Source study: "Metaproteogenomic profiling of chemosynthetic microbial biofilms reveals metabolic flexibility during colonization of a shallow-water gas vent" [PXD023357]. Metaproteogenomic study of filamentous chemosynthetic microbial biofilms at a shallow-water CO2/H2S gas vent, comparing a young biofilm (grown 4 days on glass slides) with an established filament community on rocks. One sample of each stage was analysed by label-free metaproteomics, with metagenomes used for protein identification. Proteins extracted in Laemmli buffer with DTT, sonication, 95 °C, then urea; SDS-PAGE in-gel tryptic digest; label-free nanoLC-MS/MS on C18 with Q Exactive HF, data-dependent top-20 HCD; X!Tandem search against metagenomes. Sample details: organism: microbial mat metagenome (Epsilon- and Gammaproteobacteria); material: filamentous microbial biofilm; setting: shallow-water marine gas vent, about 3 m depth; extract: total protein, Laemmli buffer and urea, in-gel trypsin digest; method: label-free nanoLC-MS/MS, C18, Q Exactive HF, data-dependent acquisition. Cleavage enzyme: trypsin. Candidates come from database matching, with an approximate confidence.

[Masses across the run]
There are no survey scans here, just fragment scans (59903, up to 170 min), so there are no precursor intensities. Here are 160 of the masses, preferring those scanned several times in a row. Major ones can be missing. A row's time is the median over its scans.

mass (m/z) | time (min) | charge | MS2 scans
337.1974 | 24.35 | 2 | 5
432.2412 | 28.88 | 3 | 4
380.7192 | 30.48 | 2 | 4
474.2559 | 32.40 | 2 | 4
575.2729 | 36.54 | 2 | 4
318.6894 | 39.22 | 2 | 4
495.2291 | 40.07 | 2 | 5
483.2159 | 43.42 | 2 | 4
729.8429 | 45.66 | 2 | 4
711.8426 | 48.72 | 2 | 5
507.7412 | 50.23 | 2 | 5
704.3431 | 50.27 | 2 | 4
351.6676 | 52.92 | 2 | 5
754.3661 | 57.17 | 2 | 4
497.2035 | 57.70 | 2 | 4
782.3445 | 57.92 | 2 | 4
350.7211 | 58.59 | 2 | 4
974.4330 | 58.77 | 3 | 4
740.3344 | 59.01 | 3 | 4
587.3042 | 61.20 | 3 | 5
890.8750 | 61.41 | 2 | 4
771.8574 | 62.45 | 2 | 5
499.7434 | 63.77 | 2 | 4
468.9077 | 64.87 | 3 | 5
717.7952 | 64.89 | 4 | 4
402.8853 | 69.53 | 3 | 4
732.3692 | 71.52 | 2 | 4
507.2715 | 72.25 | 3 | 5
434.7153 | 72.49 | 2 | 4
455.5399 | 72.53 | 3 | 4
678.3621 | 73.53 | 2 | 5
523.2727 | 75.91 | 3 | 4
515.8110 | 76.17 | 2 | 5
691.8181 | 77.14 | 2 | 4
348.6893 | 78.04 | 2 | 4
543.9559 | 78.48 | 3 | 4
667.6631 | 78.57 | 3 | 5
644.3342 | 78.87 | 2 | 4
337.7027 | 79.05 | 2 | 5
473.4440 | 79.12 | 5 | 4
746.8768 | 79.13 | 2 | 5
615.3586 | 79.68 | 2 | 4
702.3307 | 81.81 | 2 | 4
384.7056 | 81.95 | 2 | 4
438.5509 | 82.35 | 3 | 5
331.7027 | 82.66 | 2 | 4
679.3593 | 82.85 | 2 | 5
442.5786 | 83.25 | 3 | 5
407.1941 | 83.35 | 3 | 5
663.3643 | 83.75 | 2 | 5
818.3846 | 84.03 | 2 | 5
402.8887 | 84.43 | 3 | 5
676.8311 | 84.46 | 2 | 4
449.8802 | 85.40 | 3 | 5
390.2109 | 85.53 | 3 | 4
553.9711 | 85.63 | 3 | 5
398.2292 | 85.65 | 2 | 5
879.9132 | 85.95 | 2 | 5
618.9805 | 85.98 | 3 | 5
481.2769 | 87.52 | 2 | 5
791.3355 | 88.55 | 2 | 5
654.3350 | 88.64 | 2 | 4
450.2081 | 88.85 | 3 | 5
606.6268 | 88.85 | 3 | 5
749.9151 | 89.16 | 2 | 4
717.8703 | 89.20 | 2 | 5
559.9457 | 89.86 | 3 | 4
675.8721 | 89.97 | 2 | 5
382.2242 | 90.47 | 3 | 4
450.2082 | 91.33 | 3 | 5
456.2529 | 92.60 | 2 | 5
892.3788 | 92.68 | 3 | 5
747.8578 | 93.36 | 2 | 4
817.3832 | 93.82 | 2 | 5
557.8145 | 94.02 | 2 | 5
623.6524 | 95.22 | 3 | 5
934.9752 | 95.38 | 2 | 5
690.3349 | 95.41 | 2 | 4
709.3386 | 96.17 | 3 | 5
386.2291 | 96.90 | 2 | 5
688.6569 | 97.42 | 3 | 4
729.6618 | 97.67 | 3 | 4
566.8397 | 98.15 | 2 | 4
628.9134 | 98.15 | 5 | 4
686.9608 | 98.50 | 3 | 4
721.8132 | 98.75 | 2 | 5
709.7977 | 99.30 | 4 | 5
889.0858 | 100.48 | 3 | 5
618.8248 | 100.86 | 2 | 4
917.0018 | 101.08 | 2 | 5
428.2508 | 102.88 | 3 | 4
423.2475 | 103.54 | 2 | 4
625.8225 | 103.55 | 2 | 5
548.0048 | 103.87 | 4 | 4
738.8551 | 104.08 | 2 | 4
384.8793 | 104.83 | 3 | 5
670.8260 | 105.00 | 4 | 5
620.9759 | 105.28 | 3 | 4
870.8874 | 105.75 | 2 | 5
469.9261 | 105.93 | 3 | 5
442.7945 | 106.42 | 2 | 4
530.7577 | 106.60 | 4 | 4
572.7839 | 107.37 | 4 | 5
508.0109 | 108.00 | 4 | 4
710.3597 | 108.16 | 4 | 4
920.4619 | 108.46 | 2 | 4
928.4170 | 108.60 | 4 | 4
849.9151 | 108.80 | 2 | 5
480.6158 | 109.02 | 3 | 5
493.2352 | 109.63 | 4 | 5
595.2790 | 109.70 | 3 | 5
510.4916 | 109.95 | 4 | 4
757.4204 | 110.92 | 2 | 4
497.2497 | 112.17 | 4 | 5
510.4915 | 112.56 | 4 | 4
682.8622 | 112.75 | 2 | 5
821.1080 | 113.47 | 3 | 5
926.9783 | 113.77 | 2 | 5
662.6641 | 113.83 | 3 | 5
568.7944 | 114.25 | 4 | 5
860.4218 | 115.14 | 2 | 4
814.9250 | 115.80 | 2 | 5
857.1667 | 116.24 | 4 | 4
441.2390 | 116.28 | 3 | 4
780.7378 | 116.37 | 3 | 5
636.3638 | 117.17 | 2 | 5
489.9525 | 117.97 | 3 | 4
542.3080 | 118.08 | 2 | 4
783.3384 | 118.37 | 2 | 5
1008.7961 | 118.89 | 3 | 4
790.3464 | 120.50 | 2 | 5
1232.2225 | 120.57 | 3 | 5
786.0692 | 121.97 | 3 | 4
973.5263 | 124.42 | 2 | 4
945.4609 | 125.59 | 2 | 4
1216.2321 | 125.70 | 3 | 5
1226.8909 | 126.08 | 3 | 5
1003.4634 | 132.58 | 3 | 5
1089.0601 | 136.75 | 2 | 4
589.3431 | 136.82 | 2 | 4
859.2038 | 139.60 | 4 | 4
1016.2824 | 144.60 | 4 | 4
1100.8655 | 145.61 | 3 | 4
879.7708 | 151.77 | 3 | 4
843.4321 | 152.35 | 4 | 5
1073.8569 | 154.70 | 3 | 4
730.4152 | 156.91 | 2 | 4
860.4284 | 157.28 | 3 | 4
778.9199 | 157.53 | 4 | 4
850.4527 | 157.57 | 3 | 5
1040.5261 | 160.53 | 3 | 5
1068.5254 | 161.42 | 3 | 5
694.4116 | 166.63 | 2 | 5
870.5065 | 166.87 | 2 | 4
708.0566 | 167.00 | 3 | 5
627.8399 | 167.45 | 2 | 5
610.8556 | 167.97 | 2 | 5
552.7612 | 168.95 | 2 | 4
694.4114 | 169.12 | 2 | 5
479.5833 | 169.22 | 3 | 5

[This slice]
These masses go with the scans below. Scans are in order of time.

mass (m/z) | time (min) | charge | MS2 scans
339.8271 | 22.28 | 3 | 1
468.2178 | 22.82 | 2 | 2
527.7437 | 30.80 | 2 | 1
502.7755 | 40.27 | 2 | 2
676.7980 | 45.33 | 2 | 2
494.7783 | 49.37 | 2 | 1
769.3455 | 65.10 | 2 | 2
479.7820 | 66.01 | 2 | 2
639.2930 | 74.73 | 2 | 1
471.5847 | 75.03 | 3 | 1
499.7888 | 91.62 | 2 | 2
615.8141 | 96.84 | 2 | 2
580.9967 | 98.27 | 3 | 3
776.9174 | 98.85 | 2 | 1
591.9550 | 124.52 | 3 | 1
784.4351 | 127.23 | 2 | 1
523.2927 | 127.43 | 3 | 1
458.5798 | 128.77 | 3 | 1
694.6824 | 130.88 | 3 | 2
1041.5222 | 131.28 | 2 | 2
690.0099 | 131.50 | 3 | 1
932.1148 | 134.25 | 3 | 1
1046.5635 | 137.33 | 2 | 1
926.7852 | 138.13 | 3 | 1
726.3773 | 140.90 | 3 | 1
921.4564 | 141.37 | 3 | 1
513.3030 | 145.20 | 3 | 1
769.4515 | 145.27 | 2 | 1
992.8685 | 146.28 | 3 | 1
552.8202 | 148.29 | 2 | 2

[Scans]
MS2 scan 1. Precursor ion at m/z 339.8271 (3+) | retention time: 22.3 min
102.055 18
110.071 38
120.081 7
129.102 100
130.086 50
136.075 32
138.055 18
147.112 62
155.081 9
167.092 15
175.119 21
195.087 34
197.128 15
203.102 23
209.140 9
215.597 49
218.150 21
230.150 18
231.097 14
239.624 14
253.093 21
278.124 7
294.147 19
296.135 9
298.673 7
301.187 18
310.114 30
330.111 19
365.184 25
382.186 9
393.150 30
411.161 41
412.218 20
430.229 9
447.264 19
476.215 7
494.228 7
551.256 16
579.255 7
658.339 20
Call: TGHDIEAM[+15.9949]K 0.99
Fragment ions:
102.055 18 E immonium
110.071 38 H immonium
120.081 7 none
129.102 100 y1-18
130.086 50 y1-17
136.075 32 none
138.055 18 none
147.112 62 y1
155.081 9 none
167.092 15 none
175.119 21 none
195.087 34 none
197.128 15 none
203.102 23 none
209.140 9 none
215.597 49 none
218.150 21 none
230.150 18 y2-64
231.097 14 none
239.624 14 none
253.093 21 none
278.124 7 b3-18
294.147 19 y2
296.135 9 b3
298.673 7 none
301.187 18 y3-64
310.114 30 internal GHD
330.111 19 none
365.184 25 y3
382.186 9 none
393.150 30 b4-18
411.161 41 b4
412.218 20 none
430.229 9 y4-64
447.264 19 none
476.215 7 y4-18
494.228 7 y4
551.256 16 none
579.255 7 none
658.339 20 y6-64

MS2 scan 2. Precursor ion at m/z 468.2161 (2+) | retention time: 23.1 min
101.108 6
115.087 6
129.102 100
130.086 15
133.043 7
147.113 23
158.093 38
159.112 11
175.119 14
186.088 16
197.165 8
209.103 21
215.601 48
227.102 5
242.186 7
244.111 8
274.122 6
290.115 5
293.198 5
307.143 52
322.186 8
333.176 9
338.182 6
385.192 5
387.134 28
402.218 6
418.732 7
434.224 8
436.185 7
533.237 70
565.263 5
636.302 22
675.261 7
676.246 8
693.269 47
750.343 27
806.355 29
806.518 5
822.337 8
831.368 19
Call: NANAMTGEK 0.98
Fragment ions:
101.108 6 K immonium
115.087 6 none
129.102 100 y1-18
130.086 15 y1-17
133.043 7 none
147.113 23 y1
158.093 38 a2
159.112 11 none
175.119 14 none
186.088 16 b2
197.165 8 none
209.103 21 y4-17(2+)
215.601 48 none
227.102 5 none
242.186 7 none
244.111 8 none
274.122 6 none
290.115 5 internal MTG
293.198 5 none
307.143 52 none
322.186 8 none
333.176 9 y3
338.182 6 none
385.192 5 none
387.134 28 none
402.218 6 none
418.732 7 none
434.224 8 y4
436.185 7 none
533.237 70 none
565.263 5 y5
636.302 22 y6
675.261 7 none
676.246 8 none
693.269 47 none
750.343 27 y7
806.355 29 none
806.518 5 none
822.337 8 none
831.368 19 none

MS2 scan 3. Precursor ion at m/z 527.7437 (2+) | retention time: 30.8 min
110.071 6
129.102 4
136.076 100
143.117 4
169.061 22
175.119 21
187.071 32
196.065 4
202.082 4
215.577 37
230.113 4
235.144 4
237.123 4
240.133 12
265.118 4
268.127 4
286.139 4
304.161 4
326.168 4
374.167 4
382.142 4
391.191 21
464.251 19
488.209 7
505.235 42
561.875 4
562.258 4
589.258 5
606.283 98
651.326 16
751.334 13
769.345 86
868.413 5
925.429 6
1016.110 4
Call: EGVYTNSER 0.99
Fragment ions:
110.071 6 none
129.102 4 none
136.076 100 Y immonium
143.117 4 none
169.061 22 b2-18
175.119 21 y1
187.071 32 b2
196.065 4 none
202.082 4 internal NS
215.577 37 none
230.113 4 none
235.144 4 none
237.123 4 internal YT-28
240.133 12 none
265.118 4 internal YT
268.127 4 b3-18
286.139 4 b3
304.161 4 y2
326.168 4 none
374.167 4 y3-17
382.142 4 none
391.191 21 y3
464.251 19 none
488.209 7 y4-17
505.235 42 y4
561.875 4 none
562.258 4 none
589.258 5 y5-17
606.283 98 y5
651.326 16 none
751.334 13 none
769.345 86 y6
868.413 5 y7
925.429 6 y8
1016.110 4 none

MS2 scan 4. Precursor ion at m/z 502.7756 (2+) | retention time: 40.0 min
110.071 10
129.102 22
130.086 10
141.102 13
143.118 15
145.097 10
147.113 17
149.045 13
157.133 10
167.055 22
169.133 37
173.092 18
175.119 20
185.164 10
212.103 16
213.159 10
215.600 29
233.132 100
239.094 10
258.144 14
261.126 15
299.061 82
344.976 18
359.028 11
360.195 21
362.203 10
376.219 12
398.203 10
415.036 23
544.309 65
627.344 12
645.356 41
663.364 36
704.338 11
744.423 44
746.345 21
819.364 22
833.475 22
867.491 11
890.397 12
Call: M[+15.9949]IVTPATQK 0.99
Fragment ions:
110.071 10 none
129.102 22 y1-18
130.086 10 y1-17
141.102 13 none
143.118 15 none
145.097 10 none
147.113 17 y1
149.045 13 none
157.133 10 none
167.055 22 none
169.133 37 none
173.092 18 none
175.119 20 none
185.164 10 none
212.103 16 none
213.159 10 none
215.600 29 none
233.132 100 a2
239.094 10 none
258.144 14 y2-17
261.126 15 b2
299.061 82 none
344.976 18 none
359.028 11 none
360.195 21 b3
362.203 10 none
376.219 12 y3
398.203 10 internal PATQ
415.036 23 none
544.309 65 y5
627.344 12 y6-18
645.356 41 y6
663.364 36 none
704.338 11 none
744.423 44 y7
746.345 21 none
819.364 22 none
833.475 22 none
867.491 11 none
890.397 12 none

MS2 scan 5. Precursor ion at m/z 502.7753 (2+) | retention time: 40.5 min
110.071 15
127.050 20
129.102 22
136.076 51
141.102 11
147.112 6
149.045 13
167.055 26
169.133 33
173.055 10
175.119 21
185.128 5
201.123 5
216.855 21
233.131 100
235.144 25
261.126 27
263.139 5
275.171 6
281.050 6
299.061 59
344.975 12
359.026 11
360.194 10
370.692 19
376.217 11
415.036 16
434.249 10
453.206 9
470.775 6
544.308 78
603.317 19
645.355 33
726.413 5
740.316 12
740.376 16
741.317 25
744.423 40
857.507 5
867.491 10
Same precursor as scan 4 and at about the same time. Shared peaks include scan 4's b2, b3, y1, y3, y5, y6 and y7.
Call: M[+15.9949]IVTPATQK 0.99
Fragment ions:
110.071 15 none
127.050 20 none
129.102 22 y1-18
136.076 51 none
141.102 11 none
147.112 6 y1
149.045 13 none
167.055 26 none
169.133 33 none
173.055 10 none
175.119 21 none
185.128 5 none
201.123 5 none
216.855 21 none
233.131 100 a2
235.144 25 none
261.126 27 b2
263.139 5 none
275.171 6 y2
281.050 6 none
299.061 59 none
344.975 12 none
359.026 11 none
360.194 10 b3
370.692 19 none
376.217 11 y3
415.036 16 none
434.249 10 none
453.206 9 none
470.775 6 precursor-64(2+)
544.308 78 y5
603.317 19 none
645.355 33 y6
726.413 5 y7-18
740.316 12 none
740.376 16 none
741.317 25 none
744.423 40 y7
857.507 5 y8
867.491 10 none

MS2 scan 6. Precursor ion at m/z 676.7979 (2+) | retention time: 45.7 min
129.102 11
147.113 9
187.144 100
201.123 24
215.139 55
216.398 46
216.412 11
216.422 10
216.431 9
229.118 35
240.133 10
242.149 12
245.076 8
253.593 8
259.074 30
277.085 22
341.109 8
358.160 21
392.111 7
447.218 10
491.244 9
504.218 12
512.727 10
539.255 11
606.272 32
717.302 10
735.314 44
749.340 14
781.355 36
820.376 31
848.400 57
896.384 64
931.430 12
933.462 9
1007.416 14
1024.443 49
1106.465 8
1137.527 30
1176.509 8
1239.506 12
Call: LDEM[+15.9949]LEDNTEK 0.99
Fragment ions:
129.102 11 y1-18
147.113 9 y1
187.144 100 none
201.123 24 a2
215.139 55 none
216.398 46 none
216.412 11 none
216.422 10 none
216.431 9 none
229.118 35 b2
240.133 10 none
242.149 12 none
245.076 8 none
253.593 8 none
259.074 30 none
277.085 22 none
341.109 8 none
358.160 21 b3
392.111 7 internal DEM[+15.9949]
447.218 10 none
491.244 9 y4
504.218 12 none
512.727 10 none
539.255 11 none
606.272 32 y5
717.302 10 y6-18
735.314 44 y6
749.340 14 none
781.355 36 none
820.376 31 none
848.400 57 y7
896.384 64 none
931.430 12 y8-64
933.462 9 none
1007.416 14 none
1024.443 49 none
1106.465 8 y9-18
1137.527 30 none
1176.509 8 none
1239.506 12 y10

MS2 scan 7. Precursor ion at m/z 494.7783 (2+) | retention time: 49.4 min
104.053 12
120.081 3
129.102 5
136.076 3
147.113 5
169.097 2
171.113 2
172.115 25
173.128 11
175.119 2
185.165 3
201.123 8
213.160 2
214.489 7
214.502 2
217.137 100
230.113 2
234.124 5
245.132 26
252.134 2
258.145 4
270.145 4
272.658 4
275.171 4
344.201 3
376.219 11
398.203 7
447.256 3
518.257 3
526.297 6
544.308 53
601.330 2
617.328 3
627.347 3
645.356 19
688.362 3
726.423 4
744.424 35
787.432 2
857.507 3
Compared with scan 5, the neutral mass is about 15.99 Da lighter. Recurring here: scan 5's y1, y2, y3, y5, y6, y7 and y8. Moved by the same mass: scan 5's b2 to 245.132, b3 to 344.201.
Call: MIVTPATQK 0.99
Fragment ions:
104.053 12 M immonium
120.081 3 none
129.102 5 y1-18
136.076 3 none
147.113 5 y1
169.097 2 internal PA
171.113 2 none
172.115 25 none
173.128 11 internal VT-28
175.119 2 none
185.165 3 internal IV-28
201.123 8 internal VT
213.160 2 internal IV
214.489 7 none
214.502 2 none
217.137 100 a2
230.113 2 internal TQ
234.124 5 none
245.132 26 b2
252.134 2 internal TPA-18
258.145 4 y2-17
270.145 4 internal TPA
272.658 4 y5(2+)
275.171 4 y2
344.201 3 b3
376.219 11 y3
398.203 7 internal PATQ
447.256 3 y4
518.257 3 none
526.297 6 y5-18
544.308 53 y5
601.330 2 none
617.328 3 none
627.347 3 y6-18
645.356 19 y6
688.362 3 none
726.423 4 none
744.424 35 y7
787.432 2 none
857.507 3 y8

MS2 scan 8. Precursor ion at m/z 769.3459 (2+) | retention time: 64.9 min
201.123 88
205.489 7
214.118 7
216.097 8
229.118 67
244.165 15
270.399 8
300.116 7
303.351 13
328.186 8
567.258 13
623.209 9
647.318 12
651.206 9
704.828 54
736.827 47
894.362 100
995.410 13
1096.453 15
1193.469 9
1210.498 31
Call: DIVNTTPDDC[+57.0215]YPK 0.99
Fragment ions:
201.123 88 a2
205.489 7 none
214.118 7 internal VN
216.097 8 internal NT
229.118 67 b2
244.165 15 y2
270.399 8 none
300.116 7 none
303.351 13 none
328.186 8 b3
567.258 13 y4
623.209 9 none
647.318 12 none
651.206 9 internal PDDC[+57.0215]Y
704.828 54 none
736.827 47 none
894.362 100 y7
995.410 13 y8
1096.453 15 y9
1193.469 9 y10-17
1210.498 31 y10

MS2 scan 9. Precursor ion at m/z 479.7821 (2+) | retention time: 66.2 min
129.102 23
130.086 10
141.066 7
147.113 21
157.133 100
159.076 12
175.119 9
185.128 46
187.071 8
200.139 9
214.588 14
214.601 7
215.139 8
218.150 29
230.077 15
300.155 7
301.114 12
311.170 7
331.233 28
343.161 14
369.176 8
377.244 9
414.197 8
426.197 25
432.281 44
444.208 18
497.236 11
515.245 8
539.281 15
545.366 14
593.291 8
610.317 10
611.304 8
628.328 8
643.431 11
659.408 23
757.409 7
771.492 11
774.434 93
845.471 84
Call: LADNITLAK 0.99
Fragment ions:
129.102 23 y1-18
130.086 10 y1-17
141.066 7 none
147.113 21 y1
157.133 100 a2
159.076 12 internal AD-28
175.119 9 none
185.128 46 b2
187.071 8 internal AD
200.139 9 y2-18
214.588 14 none
214.601 7 none
215.139 8 internal IT
218.150 29 y2
230.077 15 internal DN
300.155 7 b3
301.114 12 internal ADN
311.170 7 none
331.233 28 y3
343.161 14 internal DNI
369.176 8 none
377.244 9 none
414.197 8 b4
426.197 25 none
432.281 44 y4
444.208 18 internal DNIT
497.236 11 none
515.245 8 none
539.281 15 none
545.366 14 y5
593.291 8 none
610.317 10 b6-18
611.304 8 b6-17
628.328 8 b6
643.431 11 none
659.408 23 y6
757.409 7 y7-17
771.492 11 none
774.434 93 y7
845.471 84 y8

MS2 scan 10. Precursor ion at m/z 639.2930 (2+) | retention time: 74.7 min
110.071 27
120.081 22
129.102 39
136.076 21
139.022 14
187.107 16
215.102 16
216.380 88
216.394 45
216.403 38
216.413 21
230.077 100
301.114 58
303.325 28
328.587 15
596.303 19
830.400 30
Call: DNAFYAYTNAK 0.90
Fragment ions:
110.071 27 none
120.081 22 F immonium
129.102 39 y1-18
136.076 21 Y immonium
139.022 14 none
187.107 16 none
215.102 16 none
216.380 88 none
216.394 45 none
216.403 38 none
216.413 21 none
230.077 100 b2
301.114 58 b3
303.325 28 none
328.587 15 none
596.303 19 y5
830.400 30 y7

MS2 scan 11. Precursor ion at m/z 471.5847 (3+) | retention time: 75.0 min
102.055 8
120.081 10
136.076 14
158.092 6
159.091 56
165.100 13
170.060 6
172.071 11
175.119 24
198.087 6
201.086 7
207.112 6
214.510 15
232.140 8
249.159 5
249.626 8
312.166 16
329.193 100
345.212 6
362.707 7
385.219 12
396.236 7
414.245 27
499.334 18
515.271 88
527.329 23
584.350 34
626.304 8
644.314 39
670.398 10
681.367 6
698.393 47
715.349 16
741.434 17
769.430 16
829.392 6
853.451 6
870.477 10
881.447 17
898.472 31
Call: RIGSIGNAEWPGR 0.99
Fragment ions:
102.055 8 E immonium
120.081 10 none
136.076 14 none
158.092 6 y1-17
159.091 56 W immonium
165.100 13 y3(2+)
170.060 6 none
172.071 11 internal GN
175.119 24 y1
198.087 6 none
201.086 7 internal AE
207.112 6 none
214.510 15 none
232.140 8 y2
249.159 5 none
249.626 8 y4-17(2+)
312.166 16 y3-17
329.193 100 y3
345.212 6 none
362.707 7 none
385.219 12 b8(2+)
396.236 7 b4-18
414.245 27 b4
499.334 18 a5
515.271 88 y4
527.329 23 b5
584.350 34 b6
626.304 8 y5-18
644.314 39 y5
670.398 10 a7
681.367 6 b7-17
698.393 47 b7
715.349 16 y6
741.434 17 a8
769.430 16 b8
829.392 6 y7
853.451 6 none
870.477 10 a9
881.447 17 b9-17
898.472 31 b9

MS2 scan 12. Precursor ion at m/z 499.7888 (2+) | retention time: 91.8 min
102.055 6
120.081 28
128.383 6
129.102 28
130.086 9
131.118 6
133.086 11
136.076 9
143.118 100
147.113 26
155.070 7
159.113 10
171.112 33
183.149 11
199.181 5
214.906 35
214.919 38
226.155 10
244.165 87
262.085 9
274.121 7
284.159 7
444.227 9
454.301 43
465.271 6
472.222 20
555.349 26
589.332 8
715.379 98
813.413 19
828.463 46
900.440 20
Call: GLIC[+57.0215]TPLPK 0.99
Fragment ions:
102.055 6 none
120.081 28 none
128.383 6 none
129.102 28 y1-18
130.086 9 y1-17
131.118 6 none
133.086 11 none
136.076 9 none
143.118 100 a2
147.113 26 y1
155.070 7 none
159.113 10 none
171.112 33 b2
183.149 11 none
199.181 5 none
214.906 35 none
214.919 38 none
226.155 10 y2-18
244.165 87 y2
262.085 9 internal C[+57.0215]T
274.121 7 internal IC[+57.0215]
284.159 7 none
444.227 9 b4
454.301 43 y4
465.271 6 none
472.222 20 internal IC[+57.0215]TP
555.349 26 y5
589.332 8 none
715.379 98 y6
813.413 19 none
828.463 46 y7
900.440 20 none

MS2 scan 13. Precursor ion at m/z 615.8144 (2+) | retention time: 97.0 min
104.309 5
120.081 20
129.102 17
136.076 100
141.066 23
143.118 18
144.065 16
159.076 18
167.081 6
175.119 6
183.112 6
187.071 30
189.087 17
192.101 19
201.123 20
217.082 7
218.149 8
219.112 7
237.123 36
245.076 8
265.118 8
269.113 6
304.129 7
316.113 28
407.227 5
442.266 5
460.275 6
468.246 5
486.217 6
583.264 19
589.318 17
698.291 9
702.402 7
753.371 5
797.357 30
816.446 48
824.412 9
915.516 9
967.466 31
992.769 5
Call: ADEVNLEELAK 0.99
Fragment ions:
104.309 5 none
120.081 20 none
129.102 17 y1-18
136.076 100 none
141.066 23 none
143.118 18 none
144.065 16 none
159.076 18 a2
167.081 6 none
175.119 6 none
183.112 6 none
187.071 30 b2
189.087 17 none
192.101 19 none
201.123 20 y2-17
217.082 7 none
218.149 8 y2
219.112 7 none
237.123 36 none
245.076 8 none
265.118 8 none
269.113 6 none
304.129 7 none
316.113 28 b3
407.227 5 none
442.266 5 y4-18
460.275 6 y4
468.246 5 none
486.217 6 internal NLEE
583.264 19 none
589.318 17 y5
698.291 9 none
702.402 7 y6
753.371 5 none
797.357 30 none
816.446 48 y7
824.412 9 none
915.516 9 y8
967.466 31 none
992.769 5 none

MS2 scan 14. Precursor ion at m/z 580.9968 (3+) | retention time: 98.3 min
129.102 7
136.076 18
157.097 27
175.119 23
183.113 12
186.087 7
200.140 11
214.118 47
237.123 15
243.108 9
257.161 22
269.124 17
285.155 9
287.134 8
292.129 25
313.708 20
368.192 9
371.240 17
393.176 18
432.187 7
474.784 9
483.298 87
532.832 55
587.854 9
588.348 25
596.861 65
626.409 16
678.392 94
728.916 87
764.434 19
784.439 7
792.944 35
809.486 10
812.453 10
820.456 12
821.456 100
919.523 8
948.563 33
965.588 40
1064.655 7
Call: VGGATYQVPIEVRPVR 0.99
Fragment ions:
129.102 7 a2
136.076 18 Y immonium
157.097 27 b2
175.119 23 y1
183.113 12 none
186.087 7 internal GGA
200.140 11 none
214.118 47 b3
237.123 15 none
243.108 9 none
257.161 22 y2-17
269.124 17 none
285.155 9 b4
287.134 8 internal GGAT
292.129 25 internal YQ
313.708 20 y5(2+)
368.192 9 b5-18
371.240 17 y3
393.176 18 internal TYQ
432.187 7 none
474.784 9 y8-17(2+)
483.298 87 y8(2+)
532.832 55 y9(2+)
587.854 9 y10-18(2+)
588.348 25 y10-17(2+)
596.861 65 y10(2+)
626.409 16 y5
678.392 94 y11(2+)
728.916 87 y12(2+)
764.434 19 y13(2+)
784.439 7 y14-17(2+)
792.944 35 y14(2+)
809.486 10 none
812.453 10 y15-18(2+)
820.456 12 none
821.456 100 y15(2+)
919.523 8 none
948.563 33 y8-17
965.588 40 y8
1064.655 7 y9

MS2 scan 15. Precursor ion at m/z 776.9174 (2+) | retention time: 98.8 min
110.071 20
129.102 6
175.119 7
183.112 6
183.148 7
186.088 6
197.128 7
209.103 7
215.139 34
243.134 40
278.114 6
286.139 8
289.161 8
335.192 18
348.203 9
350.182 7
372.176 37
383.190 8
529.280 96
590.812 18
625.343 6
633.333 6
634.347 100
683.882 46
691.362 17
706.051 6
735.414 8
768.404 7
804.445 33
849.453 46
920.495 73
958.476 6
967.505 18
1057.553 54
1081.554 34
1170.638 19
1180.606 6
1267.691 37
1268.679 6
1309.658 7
Call: ADVPLHANSFLVNR 0.99
Fragment ions:
110.071 20 H immonium
129.102 6 none
175.119 7 y1
183.112 6 none
183.148 7 none
186.088 6 internal AN
197.128 7 internal VP
209.103 7 internal HA
215.139 34 none
243.134 40 none
278.114 6 none
286.139 8 b3
289.161 8 y2
335.192 18 none
348.203 9 internal PLH
350.182 7 none
372.176 37 none
383.190 8 b4
529.280 96 y9(2+)
590.812 18 none
625.343 6 y11-18(2+)
633.333 6 b6
634.347 100 y11(2+)
683.882 46 y12(2+)
691.362 17 none
706.051 6 none
735.414 8 y6
768.404 7 precursor-17(2+)
804.445 33 none
849.453 46 y7
920.495 73 y8
958.476 6 none
967.505 18 none
1057.553 54 y9
1081.554 34 none
1170.638 19 y10
1180.606 6 none
1267.691 37 y11
1268.679 6 none
1309.658 7 none

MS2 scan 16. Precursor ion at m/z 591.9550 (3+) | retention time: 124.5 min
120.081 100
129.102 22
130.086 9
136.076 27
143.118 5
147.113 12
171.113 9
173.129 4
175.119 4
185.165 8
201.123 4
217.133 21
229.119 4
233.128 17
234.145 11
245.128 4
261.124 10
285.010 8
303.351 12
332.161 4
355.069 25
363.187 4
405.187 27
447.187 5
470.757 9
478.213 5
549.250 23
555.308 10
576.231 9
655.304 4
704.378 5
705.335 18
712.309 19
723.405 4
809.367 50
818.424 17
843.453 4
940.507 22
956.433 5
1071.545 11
Call: NFKPSMLFPYADT[+27.9949]SK 0.80; NFKPSMLFPYADTS[+27.9949]K 0.05
Fragment ions (first sequence):
120.081 100 F immonium
129.102 22 y1-18
130.086 9 y1-17
136.076 27 Y immonium
143.118 5 none
147.113 12 y1
171.113 9 none
173.129 4 none
175.119 4 none
185.165 8 none
201.123 4 none
217.133 21 internal FP-28
229.119 4 none
233.128 17 internal PY-28
234.145 11 y2
245.128 4 internal FP
261.124 10 internal PY
285.010 8 none
303.351 12 none
332.161 4 internal SML
355.069 25 none
363.187 4 y3
405.187 27 y7(2+)
447.187 5 internal PYAD
470.757 9 none
478.213 5 y4
549.250 23 y5
555.308 10 none
576.231 9 internal PYADT[+27.9949]
655.304 4 none
704.378 5 none
705.335 18 b6
712.309 19 y6
723.405 4 none
809.367 50 y7
818.424 17 b7
843.453 4 none
940.507 22 none
956.433 5 y8
1071.545 11 none

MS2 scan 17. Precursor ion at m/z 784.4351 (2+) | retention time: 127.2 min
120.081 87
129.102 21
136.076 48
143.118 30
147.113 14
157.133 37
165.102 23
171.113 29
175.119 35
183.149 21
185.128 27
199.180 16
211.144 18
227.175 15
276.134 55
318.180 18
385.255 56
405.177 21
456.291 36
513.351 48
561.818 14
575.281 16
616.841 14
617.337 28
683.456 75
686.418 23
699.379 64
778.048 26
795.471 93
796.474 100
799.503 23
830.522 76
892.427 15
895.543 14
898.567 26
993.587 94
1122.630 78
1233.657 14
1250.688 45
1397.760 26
Call: AVFQEYFGIKPLR 0.99
Fragment ions:
120.081 87 F immonium
129.102 21 none
136.076 48 Y immonium
143.118 30 a2
147.113 14 none
157.133 37 none
165.102 23 none
171.113 29 b2
175.119 35 y1
183.149 21 internal PL-28
185.128 27 none
199.180 16 none
211.144 18 internal PL
227.175 15 none
276.134 55 internal FQ
318.180 18 b3
385.255 56 y3
405.177 21 internal FQE
456.291 36 none
513.351 48 y4
561.818 14 y9(2+)
575.281 16 b5
616.841 14 y10-18(2+)
617.337 28 y10-17(2+)
683.456 75 y6
686.418 23 none
699.379 64 y11(2+)
778.048 26 none
795.471 93 none
796.474 100 none
799.503 23 none
830.522 76 y7
892.427 15 none
895.543 14 none
898.567 26 none
993.587 94 y8
1122.630 78 y9
1233.657 14 y10-17
1250.688 45 y10
1397.760 26 y11

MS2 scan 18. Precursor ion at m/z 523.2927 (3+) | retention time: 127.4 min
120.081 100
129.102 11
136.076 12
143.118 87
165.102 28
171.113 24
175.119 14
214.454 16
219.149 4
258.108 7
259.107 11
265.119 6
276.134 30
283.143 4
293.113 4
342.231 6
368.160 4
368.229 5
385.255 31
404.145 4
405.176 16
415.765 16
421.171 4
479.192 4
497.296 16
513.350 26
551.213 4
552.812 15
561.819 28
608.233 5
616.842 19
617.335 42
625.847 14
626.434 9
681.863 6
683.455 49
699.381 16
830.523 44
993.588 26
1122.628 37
Same neutral mass as scan 17, in a different charge state and at about the same time. The peaks in common include that scan's y3, y4, y6, y7, y8, y9, y9(2+) and y11(2+).
Call: AVFQEYFGIKPLR 0.99
Fragment ions:
120.081 100 F immonium
129.102 11 none
136.076 12 Y immonium
143.118 87 a2
165.102 28 none
171.113 24 b2
175.119 14 y1
214.454 16 none
219.149 4 none
258.108 7 internal QE
259.107 11 none
265.119 6 internal EY-28
276.134 30 internal FQ
283.143 4 none
293.113 4 internal EY
342.231 6 y6(2+)
368.160 4 internal YFG
368.229 5 y3-17
385.255 31 y3
404.145 4 none
405.176 16 internal FQE
415.765 16 y7(2+)
421.171 4 internal QEY
479.192 4 none
497.296 16 y8(2+)
513.350 26 y4
551.213 4 none
552.812 15 y9-18(2+)
561.819 28 y9(2+)
608.233 5 none
616.842 19 y10-18(2+)
617.335 42 y10-17(2+)
625.847 14 y10(2+)
626.434 9 y5
681.863 6 none
683.455 49 y6
699.381 16 y11(2+)
830.523 44 y7
993.588 26 y8
1122.628 37 y9

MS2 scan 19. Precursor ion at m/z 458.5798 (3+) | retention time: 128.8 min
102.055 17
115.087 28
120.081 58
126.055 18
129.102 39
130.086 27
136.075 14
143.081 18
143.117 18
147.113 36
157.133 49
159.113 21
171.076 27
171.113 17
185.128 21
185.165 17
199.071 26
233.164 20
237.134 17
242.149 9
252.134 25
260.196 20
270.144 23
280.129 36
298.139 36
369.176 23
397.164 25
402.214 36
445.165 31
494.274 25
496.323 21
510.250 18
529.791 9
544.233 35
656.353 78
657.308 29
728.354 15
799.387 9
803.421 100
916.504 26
Call: ESVAALFC[+57.0215]HVIK 0.99
Fragment ions:
102.055 17 a1
115.087 28 internal AA-28
120.081 58 F immonium
126.055 18 none
129.102 39 y1-18
130.086 27 y1-17
136.075 14 none
143.081 18 internal AA
143.117 18 internal VA-28
147.113 36 y1
157.133 49 internal AL-28
159.113 21 none
171.076 27 none
171.113 17 internal VA
185.128 21 internal AL
185.165 17 none
199.071 26 b2-18
233.164 20 none
237.134 17 internal HV
242.149 9 internal VAA
252.134 25 none
260.196 20 y2
270.144 23 none
280.129 36 none
298.139 36 b3-18
369.176 23 b4-18
397.164 25 internal C[+57.0215]HV
402.214 36 y6(2+)
445.165 31 internal FC[+57.0215]H
494.274 25 y8(2+)
496.323 21 y4
510.250 18 internal C[+57.0215]HVI
529.791 9 y9(2+)
544.233 35 internal FC[+57.0215]HV
656.353 78 y5
657.308 29 none
728.354 15 none
799.387 9 none
803.421 100 y6
916.504 26 y7

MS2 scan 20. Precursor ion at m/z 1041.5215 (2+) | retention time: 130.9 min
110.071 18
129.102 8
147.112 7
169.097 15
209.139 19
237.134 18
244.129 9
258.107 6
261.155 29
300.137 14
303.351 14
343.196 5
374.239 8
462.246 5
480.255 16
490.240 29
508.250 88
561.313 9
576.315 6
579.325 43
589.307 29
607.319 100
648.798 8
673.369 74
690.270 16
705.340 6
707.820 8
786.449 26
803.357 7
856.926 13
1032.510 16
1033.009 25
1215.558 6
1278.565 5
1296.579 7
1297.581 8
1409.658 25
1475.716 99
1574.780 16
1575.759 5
Call: unassigned

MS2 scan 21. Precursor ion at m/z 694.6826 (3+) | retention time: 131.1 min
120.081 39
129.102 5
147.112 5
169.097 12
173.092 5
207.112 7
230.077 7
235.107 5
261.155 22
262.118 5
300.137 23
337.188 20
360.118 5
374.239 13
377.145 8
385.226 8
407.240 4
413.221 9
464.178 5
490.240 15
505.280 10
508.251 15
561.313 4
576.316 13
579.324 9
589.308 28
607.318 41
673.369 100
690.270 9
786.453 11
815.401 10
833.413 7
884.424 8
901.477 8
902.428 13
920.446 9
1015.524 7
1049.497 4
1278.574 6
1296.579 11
Call: no confident match

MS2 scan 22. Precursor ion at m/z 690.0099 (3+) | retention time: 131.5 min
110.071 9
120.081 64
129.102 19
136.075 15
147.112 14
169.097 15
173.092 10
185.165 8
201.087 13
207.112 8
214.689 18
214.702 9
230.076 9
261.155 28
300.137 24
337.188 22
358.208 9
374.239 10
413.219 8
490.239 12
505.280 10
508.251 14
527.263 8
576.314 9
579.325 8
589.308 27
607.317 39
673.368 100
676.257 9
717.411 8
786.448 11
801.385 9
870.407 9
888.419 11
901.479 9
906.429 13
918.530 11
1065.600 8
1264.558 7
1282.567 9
Call: EAGIHVPDSFNDLPAMINK 0.99
Fragment ions:
110.071 9 H immonium
120.081 64 F immonium
129.102 19 y1-18
136.075 15 none
147.112 14 y1
169.097 15 internal PA
173.092 10 a2
185.165 8 none
201.087 13 b2
207.112 8 none
214.689 18 none
214.702 9 none
230.076 9 internal ND
261.155 28 y2
300.137 24 internal PAM
337.188 22 y6(2+)
358.208 9 none
374.239 10 y3
413.219 8 internal LPAM
490.239 12 b5-18
505.280 10 y4
508.251 14 b5
527.263 8 internal PAMIN
576.314 9 y5
579.325 8 a6
589.308 27 b6-18
607.317 39 b6
673.368 100 y6
676.257 9 internal PDSFND
717.411 8 none
786.448 11 y7
801.385 9 b8-18
870.407 9 none
888.419 11 b9-18
901.479 9 y8
906.429 13 b9
918.530 11 none
1065.600 8 none
1264.558 7 b12-18
1282.567 9 b12

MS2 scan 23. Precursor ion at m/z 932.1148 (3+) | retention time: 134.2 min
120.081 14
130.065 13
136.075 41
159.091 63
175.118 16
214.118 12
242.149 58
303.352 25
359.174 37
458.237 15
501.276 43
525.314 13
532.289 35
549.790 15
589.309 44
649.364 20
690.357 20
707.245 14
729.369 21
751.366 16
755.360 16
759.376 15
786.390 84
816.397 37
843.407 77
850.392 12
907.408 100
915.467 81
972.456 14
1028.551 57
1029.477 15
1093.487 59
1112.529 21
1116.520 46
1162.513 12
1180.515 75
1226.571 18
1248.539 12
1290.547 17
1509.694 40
Call: M[+15.9949]RLENVGVLSAEDALSWGC[+57.0215]TGPM[+15.9949]LR 0.99
Fragment ions:
120.081 14 none
130.065 13 none
136.075 41 none
159.091 63 W immonium
175.118 16 y1
214.118 12 internal NV
242.149 58 none
303.352 25 none
359.174 37 none
458.237 15 b8(2+)
501.276 43 none
525.314 13 y5-64
532.289 35 y4
549.790 15 none
589.309 44 y5
649.364 20 none
690.357 20 y6
707.245 14 none
729.369 21 none
751.366 16 b14(2+)
755.360 16 none
759.376 15 b6
786.390 84 y7-64
816.397 37 b7
843.407 77 y8-64
850.392 12 y7
907.408 100 y8
915.467 81 b8
972.456 14 none
1028.551 57 b9
1029.477 15 none
1093.487 59 y9
1112.529 21 none
1116.520 46 y21-17(2+)
1162.513 12 y10-18
1180.515 75 y10
1226.571 18 none
1248.539 12 none
1290.547 17 none
1509.694 40 none

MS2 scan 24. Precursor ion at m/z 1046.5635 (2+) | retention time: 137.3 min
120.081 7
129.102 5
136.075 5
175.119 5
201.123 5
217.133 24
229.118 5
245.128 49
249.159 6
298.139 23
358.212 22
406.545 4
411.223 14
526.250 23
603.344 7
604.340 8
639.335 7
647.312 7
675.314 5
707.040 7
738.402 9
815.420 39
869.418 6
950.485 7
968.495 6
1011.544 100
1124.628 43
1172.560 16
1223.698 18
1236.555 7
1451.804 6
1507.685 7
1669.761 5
Call: ETPAEIDLVLPVPDSGVAAAK 0.90
Fragment ions:
120.081 7 none
129.102 5 y1-18
136.075 5 none
175.119 5 none
201.123 5 y2-17
217.133 24 none
229.118 5 internal ID
245.128 49 none
249.159 6 none
298.139 23 internal PAE
358.212 22 none
406.545 4 none
411.223 14 internal PAEI
526.250 23 internal PAEID
603.344 7 y7
604.340 8 none
639.335 7 internal PAEIDL
647.312 7 none
675.314 5 none
707.040 7 none
738.402 9 none
815.420 39 y9
869.418 6 b8
950.485 7 b9-18
968.495 6 b9
1011.544 100 y11
1124.628 43 y12
1172.560 16 none
1223.698 18 y13
1236.555 7 none
1451.804 6 y15
1507.685 7 none
1669.761 5 none

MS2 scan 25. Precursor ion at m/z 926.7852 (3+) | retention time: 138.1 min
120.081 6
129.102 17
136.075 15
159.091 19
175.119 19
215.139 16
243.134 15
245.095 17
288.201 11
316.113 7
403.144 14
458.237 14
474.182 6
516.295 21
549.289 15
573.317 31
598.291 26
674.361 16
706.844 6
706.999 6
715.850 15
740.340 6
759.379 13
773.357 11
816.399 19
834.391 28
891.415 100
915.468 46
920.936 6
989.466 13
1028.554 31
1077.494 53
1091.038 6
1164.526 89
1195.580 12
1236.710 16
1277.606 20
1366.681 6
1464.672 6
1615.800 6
Relative to scan 23, the neutral mass is about 15.99 Da lighter. The peaks in common include scan 23's b6, b7, b8, b8(2+), b9 and y1. Moved by the same mass: scan 23's y4 to 516.295, y5 to 573.317, y6 to 674.361, y7 to 834.391, y8 to 891.415.
Call: M[+15.9949]RLENVGVLSAEDALSWGC[+57.0215]TGPMLR 0.99
Fragment ions:
120.081 6 none
129.102 17 none
136.075 15 none
159.091 19 W immonium
175.119 19 y1
215.139 16 internal LE-28
243.134 15 internal LE
245.095 17 none
288.201 11 y2
316.113 7 internal AED
403.144 14 internal SAED
458.237 14 b8(2+)
474.182 6 none
516.295 21 y4
549.289 15 b10-18(2+)
573.317 31 y5
598.291 26 none
674.361 16 y6
706.844 6 b13-18(2+)
706.999 6 none
715.850 15 b13(2+)
740.340 6 none
759.379 13 b6
773.357 11 none
816.399 19 b7
834.391 28 y7
891.415 100 y8
915.468 46 b8
920.936 6 none
989.466 13 none
1028.554 31 b9
1077.494 53 y9
1091.038 6 none
1164.526 89 y10
1195.580 12 none
1236.710 16 none
1277.606 20 y11
1366.681 6 none
1464.672 6 none
1615.800 6 none

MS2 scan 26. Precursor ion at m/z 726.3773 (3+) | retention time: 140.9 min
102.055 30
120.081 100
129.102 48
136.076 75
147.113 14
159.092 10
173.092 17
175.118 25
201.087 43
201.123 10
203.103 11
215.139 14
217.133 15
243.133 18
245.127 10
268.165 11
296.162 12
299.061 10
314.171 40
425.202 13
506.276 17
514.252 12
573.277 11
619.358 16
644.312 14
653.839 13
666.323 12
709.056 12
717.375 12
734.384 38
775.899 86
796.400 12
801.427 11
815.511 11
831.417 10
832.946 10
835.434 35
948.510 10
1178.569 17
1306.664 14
Call: EALEAIPFKDDLTDISMLR 0.99
Fragment ions:
102.055 30 a1
120.081 100 F immonium
129.102 48 none
136.076 75 none
147.113 14 none
159.092 10 none
173.092 17 a2
175.118 25 y1
201.087 43 b2
201.123 10 internal IS
203.103 11 none
215.139 14 internal LT
217.133 15 none
243.133 18 internal LE
245.127 10 y4-17(2+)
268.165 11 none
296.162 12 b3-18
299.061 10 none
314.171 40 b3
425.202 13 b4-18
506.276 17 y4
514.252 12 b5
573.277 11 none
619.358 16 y5
644.312 14 none
653.839 13 y11(2+)
666.323 12 none
709.056 12 none
717.375 12 none
734.384 38 y6
775.899 86 y13(2+)
796.400 12 none
801.427 11 none
815.511 11 none
831.417 10 none
832.946 10 none
835.434 35 y7
948.510 10 y8
1178.569 17 y10
1306.664 14 y11

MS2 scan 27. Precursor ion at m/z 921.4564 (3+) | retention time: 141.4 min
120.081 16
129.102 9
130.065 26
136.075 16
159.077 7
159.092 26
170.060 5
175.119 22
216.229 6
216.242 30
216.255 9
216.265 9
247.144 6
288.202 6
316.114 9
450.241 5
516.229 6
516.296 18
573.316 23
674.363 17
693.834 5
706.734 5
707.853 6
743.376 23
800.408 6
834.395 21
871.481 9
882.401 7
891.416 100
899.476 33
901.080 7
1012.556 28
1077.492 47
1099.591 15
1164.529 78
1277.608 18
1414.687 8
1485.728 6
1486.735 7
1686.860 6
Compared with scan 25, this peptide measures about 15.99 Da lighter. The peaks in common include that scan's y4, y5, y6, y7, y8, y9, y10 and y11. Shifted by that mass, divided by the ion's charge: scan 25's b7 to 800.408, b8 to 899.476, b8(2+) to 450.241, b9 to 1012.556, b13(2+) to 707.853.
Call: MRLENVGVLSAEDALSWGC[+57.0215]TGPMLR 0.99
Fragment ions:
120.081 16 none
129.102 9 none
130.065 26 none
136.075 16 none
159.077 7 internal SA
159.092 26 W immonium
170.060 5 none
175.119 22 y1
216.229 6 none
216.242 30 none
216.255 9 none
216.265 9 none
247.144 6 none
288.202 6 y2
316.114 9 internal AED
450.241 5 b8(2+)
516.229 6 none
516.296 18 y4
573.316 23 y5
674.363 17 y6
693.834 5 none
706.734 5 none
707.853 6 b13(2+)
743.376 23 none
800.408 6 b7
834.395 21 y7
871.481 9 a8
882.401 7 none
891.416 100 y8
899.476 33 b8
901.080 7 none
1012.556 28 b9
1077.492 47 y9
1099.591 15 b10
1164.529 78 y10
1277.608 18 y11
1414.687 8 b13
1485.728 6 b14
1486.735 7 b14 13C
1686.860 6 none

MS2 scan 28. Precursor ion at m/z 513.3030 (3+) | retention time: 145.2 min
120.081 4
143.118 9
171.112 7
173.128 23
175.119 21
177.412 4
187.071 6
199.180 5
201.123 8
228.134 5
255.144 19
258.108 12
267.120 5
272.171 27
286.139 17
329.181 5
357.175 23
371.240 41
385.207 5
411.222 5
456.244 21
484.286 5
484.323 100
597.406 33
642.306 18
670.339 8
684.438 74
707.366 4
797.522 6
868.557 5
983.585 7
Call: VAGEVVDALSIIVPR 0.99
Fragment ions:
120.081 4 none
143.118 9 a2
171.112 7 b2
173.128 23 internal LS-28
175.119 21 y1
177.412 4 none
187.071 6 internal GE
199.180 5 none
201.123 8 internal LS
228.134 5 b3
255.144 19 y2-17
258.108 12 internal AGE
267.120 5 none
272.171 27 y2
286.139 17 internal GEV
329.181 5 a4
357.175 23 b4
371.240 41 y3
385.207 5 internal GEVV
411.222 5 none
456.244 21 b5
484.286 5 none
484.323 100 y4
597.406 33 y5
642.306 18 none
670.339 8 b7
684.438 74 y6
707.366 4 none
797.522 6 y7
868.557 5 y8
983.585 7 y9

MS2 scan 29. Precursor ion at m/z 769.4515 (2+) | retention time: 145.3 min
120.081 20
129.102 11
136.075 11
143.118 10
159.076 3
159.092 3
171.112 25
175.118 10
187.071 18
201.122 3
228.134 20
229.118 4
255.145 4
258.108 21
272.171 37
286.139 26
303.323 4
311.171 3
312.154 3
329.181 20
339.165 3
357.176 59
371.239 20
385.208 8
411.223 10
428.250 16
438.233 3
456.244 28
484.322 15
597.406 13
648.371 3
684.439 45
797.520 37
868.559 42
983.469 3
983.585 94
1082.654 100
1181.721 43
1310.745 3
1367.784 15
The same neutral mass as scan 28, at another charge and at about the same time. Recurring here: scan 28's y2, y3, y4, y5, y6, y7, y8 and y9.
Call: VAGEVVDALSIIVPR 0.99
Fragment ions:
120.081 20 none
129.102 11 none
136.075 11 none
143.118 10 a2
159.076 3 internal GE-28
159.092 3 none
171.112 25 b2
175.118 10 y1
187.071 18 internal GE
201.122 3 internal LS
228.134 20 b3
229.118 4 internal EV
255.145 4 y2-17
258.108 21 internal AGE
272.171 37 y2
286.139 26 internal GEV
303.323 4 none
311.171 3 none
312.154 3 none
329.181 20 a4
339.165 3 b4-18
357.176 59 b4
371.239 20 y3
385.208 8 internal GEVV
411.223 10 none
428.250 16 a5
438.233 3 b5-18
456.244 28 b5
484.322 15 y4
597.406 13 y5
648.371 3 none
684.439 45 y6
797.520 37 y7
868.559 42 y8
983.469 3 none
983.585 94 y9
1082.654 100 y10
1181.721 43 y11
1310.745 3 none
1367.784 15 y13

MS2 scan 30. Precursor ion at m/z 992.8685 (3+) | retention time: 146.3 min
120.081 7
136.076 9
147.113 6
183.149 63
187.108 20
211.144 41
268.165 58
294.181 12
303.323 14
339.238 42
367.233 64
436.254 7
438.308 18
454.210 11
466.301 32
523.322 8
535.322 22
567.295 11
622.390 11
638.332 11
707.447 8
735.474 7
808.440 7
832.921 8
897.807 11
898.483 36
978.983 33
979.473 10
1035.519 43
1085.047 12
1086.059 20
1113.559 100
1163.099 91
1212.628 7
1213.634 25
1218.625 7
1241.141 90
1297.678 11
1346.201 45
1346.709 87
Call: VSVPIGVVGVIYESRPNVTSDVAALC[+57.0215]FK 0.99
Fragment ions:
120.081 7 F immonium
136.076 9 Y immonium
147.113 6 y1
183.149 63 internal PI-28
187.108 20 b2
211.144 41 internal PI
268.165 58 b3-18
294.181 12 y2
303.323 14 none
339.238 42 none
367.233 64 internal VPIG
436.254 7 none
438.308 18 none
454.210 11 y3
466.301 32 internal PIGVV
523.322 8 internal PIGVVG
535.322 22 b6-18
567.295 11 y4
622.390 11 none
638.332 11 y5
707.447 8 none
735.474 7 none
808.440 7 y7
832.921 8 y15(2+)
897.807 11 y25(3+)
898.483 36 none
978.983 33 y17(2+)
979.473 10 none
1035.519 43 y18(2+)
1085.047 12 y19(2+)
1086.059 20 none
1113.559 100 y20(2+)
1163.099 91 y21(2+)
1212.628 7 y22(2+)
1213.634 25 none
1218.625 7 none
1241.141 90 y23(2+)
1297.678 11 y24(2+)
1346.201 45 y25(2+)
1346.709 87 y25(2+) 13C

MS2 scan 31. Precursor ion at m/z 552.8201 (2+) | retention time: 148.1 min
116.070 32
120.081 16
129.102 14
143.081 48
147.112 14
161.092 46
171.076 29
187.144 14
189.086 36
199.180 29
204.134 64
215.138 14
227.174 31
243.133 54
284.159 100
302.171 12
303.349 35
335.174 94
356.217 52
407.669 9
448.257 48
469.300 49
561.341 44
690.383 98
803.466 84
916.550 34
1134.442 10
Call: STLLEIIMGK 0.99
Fragment ions:
116.070 32 none
120.081 16 none
129.102 14 y1-18
143.081 48 none
147.112 14 y1
161.092 46 a2
171.076 29 b2-18
187.144 14 internal TL-28
189.086 36 b2
199.180 29 internal LL-28
204.134 64 y2
215.138 14 internal TL
227.174 31 internal LL
243.133 54 internal LE
284.159 100 b3-18
302.171 12 b3
303.349 35 none
335.174 94 y3
356.217 52 internal LLE
407.669 9 none
448.257 48 y4
469.300 49 internal LLEI
561.341 44 y5
690.383 98 y6
803.466 84 y7
916.550 34 y8
1134.442 10 none

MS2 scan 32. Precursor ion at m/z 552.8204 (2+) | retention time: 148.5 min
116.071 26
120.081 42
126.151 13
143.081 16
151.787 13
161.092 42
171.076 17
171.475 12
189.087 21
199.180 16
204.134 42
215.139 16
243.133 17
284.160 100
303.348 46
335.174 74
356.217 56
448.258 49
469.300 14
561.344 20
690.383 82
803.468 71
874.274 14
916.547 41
The same precursor as scan 31 and at about the same time. Shared peaks include scan 31's b2, y2, y3, y4, y5, y6, y7 and y8.
Call: STLLEIIMGK 0.99
Fragment ions:
116.071 26 none
120.081 42 none
126.151 13 none
143.081 16 none
151.787 13 none
161.092 42 a2
171.076 17 b2-18
171.475 12 none
189.087 21 b2
199.180 16 none
204.134 42 y2
215.139 16 internal TL
243.133 17 internal LE
284.160 100 b3-18
303.348 46 none
335.174 74 y3
356.217 56 internal LLE
448.258 49 y4
469.300 14 internal LLEI
561.344 20 y5
690.383 82 y6
803.468 71 y7
874.274 14 none
916.547 41 y8

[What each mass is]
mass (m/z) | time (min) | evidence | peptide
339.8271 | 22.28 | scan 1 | TGHDIEAM[+15.9949]K
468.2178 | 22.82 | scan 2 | NANAMTGEK
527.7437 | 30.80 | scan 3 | EGVYTNSER
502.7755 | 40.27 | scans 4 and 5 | M[+15.9949]IVTPATQK
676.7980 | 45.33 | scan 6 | LDEM[+15.9949]LEDNTEK
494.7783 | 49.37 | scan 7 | MIVTPATQK
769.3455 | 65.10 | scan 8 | DIVNTTPDDC[+57.0215]YPK
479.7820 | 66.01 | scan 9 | LADNITLAK
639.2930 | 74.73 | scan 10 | DNAFYAYTNAK
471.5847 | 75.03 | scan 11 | RIGSIGNAEWPGR
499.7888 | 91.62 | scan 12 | GLIC[+57.0215]TPLPK
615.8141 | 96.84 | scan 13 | ADEVNLEELAK
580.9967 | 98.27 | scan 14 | VGGATYQVPIEVRPVR
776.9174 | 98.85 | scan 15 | ADVPLHANSFLVNR
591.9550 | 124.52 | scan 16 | NFKPSMLFPYADT[+27.9949]SK (site uncertain)
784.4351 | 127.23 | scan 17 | AVFQEYFGIKPLR
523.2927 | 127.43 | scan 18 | AVFQEYFGIKPLR
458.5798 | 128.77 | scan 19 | ESVAALFC[+57.0215]HVIK
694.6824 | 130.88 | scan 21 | unknown
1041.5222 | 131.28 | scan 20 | unknown
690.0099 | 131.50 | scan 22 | EAGIHVPDSFNDLPAMINK
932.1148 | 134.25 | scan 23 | M[+15.9949]RLENVGVLSAEDALSWGC[+57.0215]TGPM[+15.9949]LR
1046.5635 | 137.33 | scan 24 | ETPAEIDLVLPVPDSGVAAAK
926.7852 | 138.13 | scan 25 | M[+15.9949]RLENVGVLSAEDALSWGC[+57.0215]TGPMLR
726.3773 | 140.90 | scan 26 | EALEAIPFKDDLTDISMLR
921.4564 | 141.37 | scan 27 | MRLENVGVLSAEDALSWGC[+57.0215]TGPMLR
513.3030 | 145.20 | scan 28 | VAGEVVDALSIIVPR
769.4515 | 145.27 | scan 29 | VAGEVVDALSIIVPR
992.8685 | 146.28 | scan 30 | VSVPIGVVGVIYESRPNVTSDVAALC[+57.0215]FK
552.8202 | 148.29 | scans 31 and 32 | STLLEIIMGK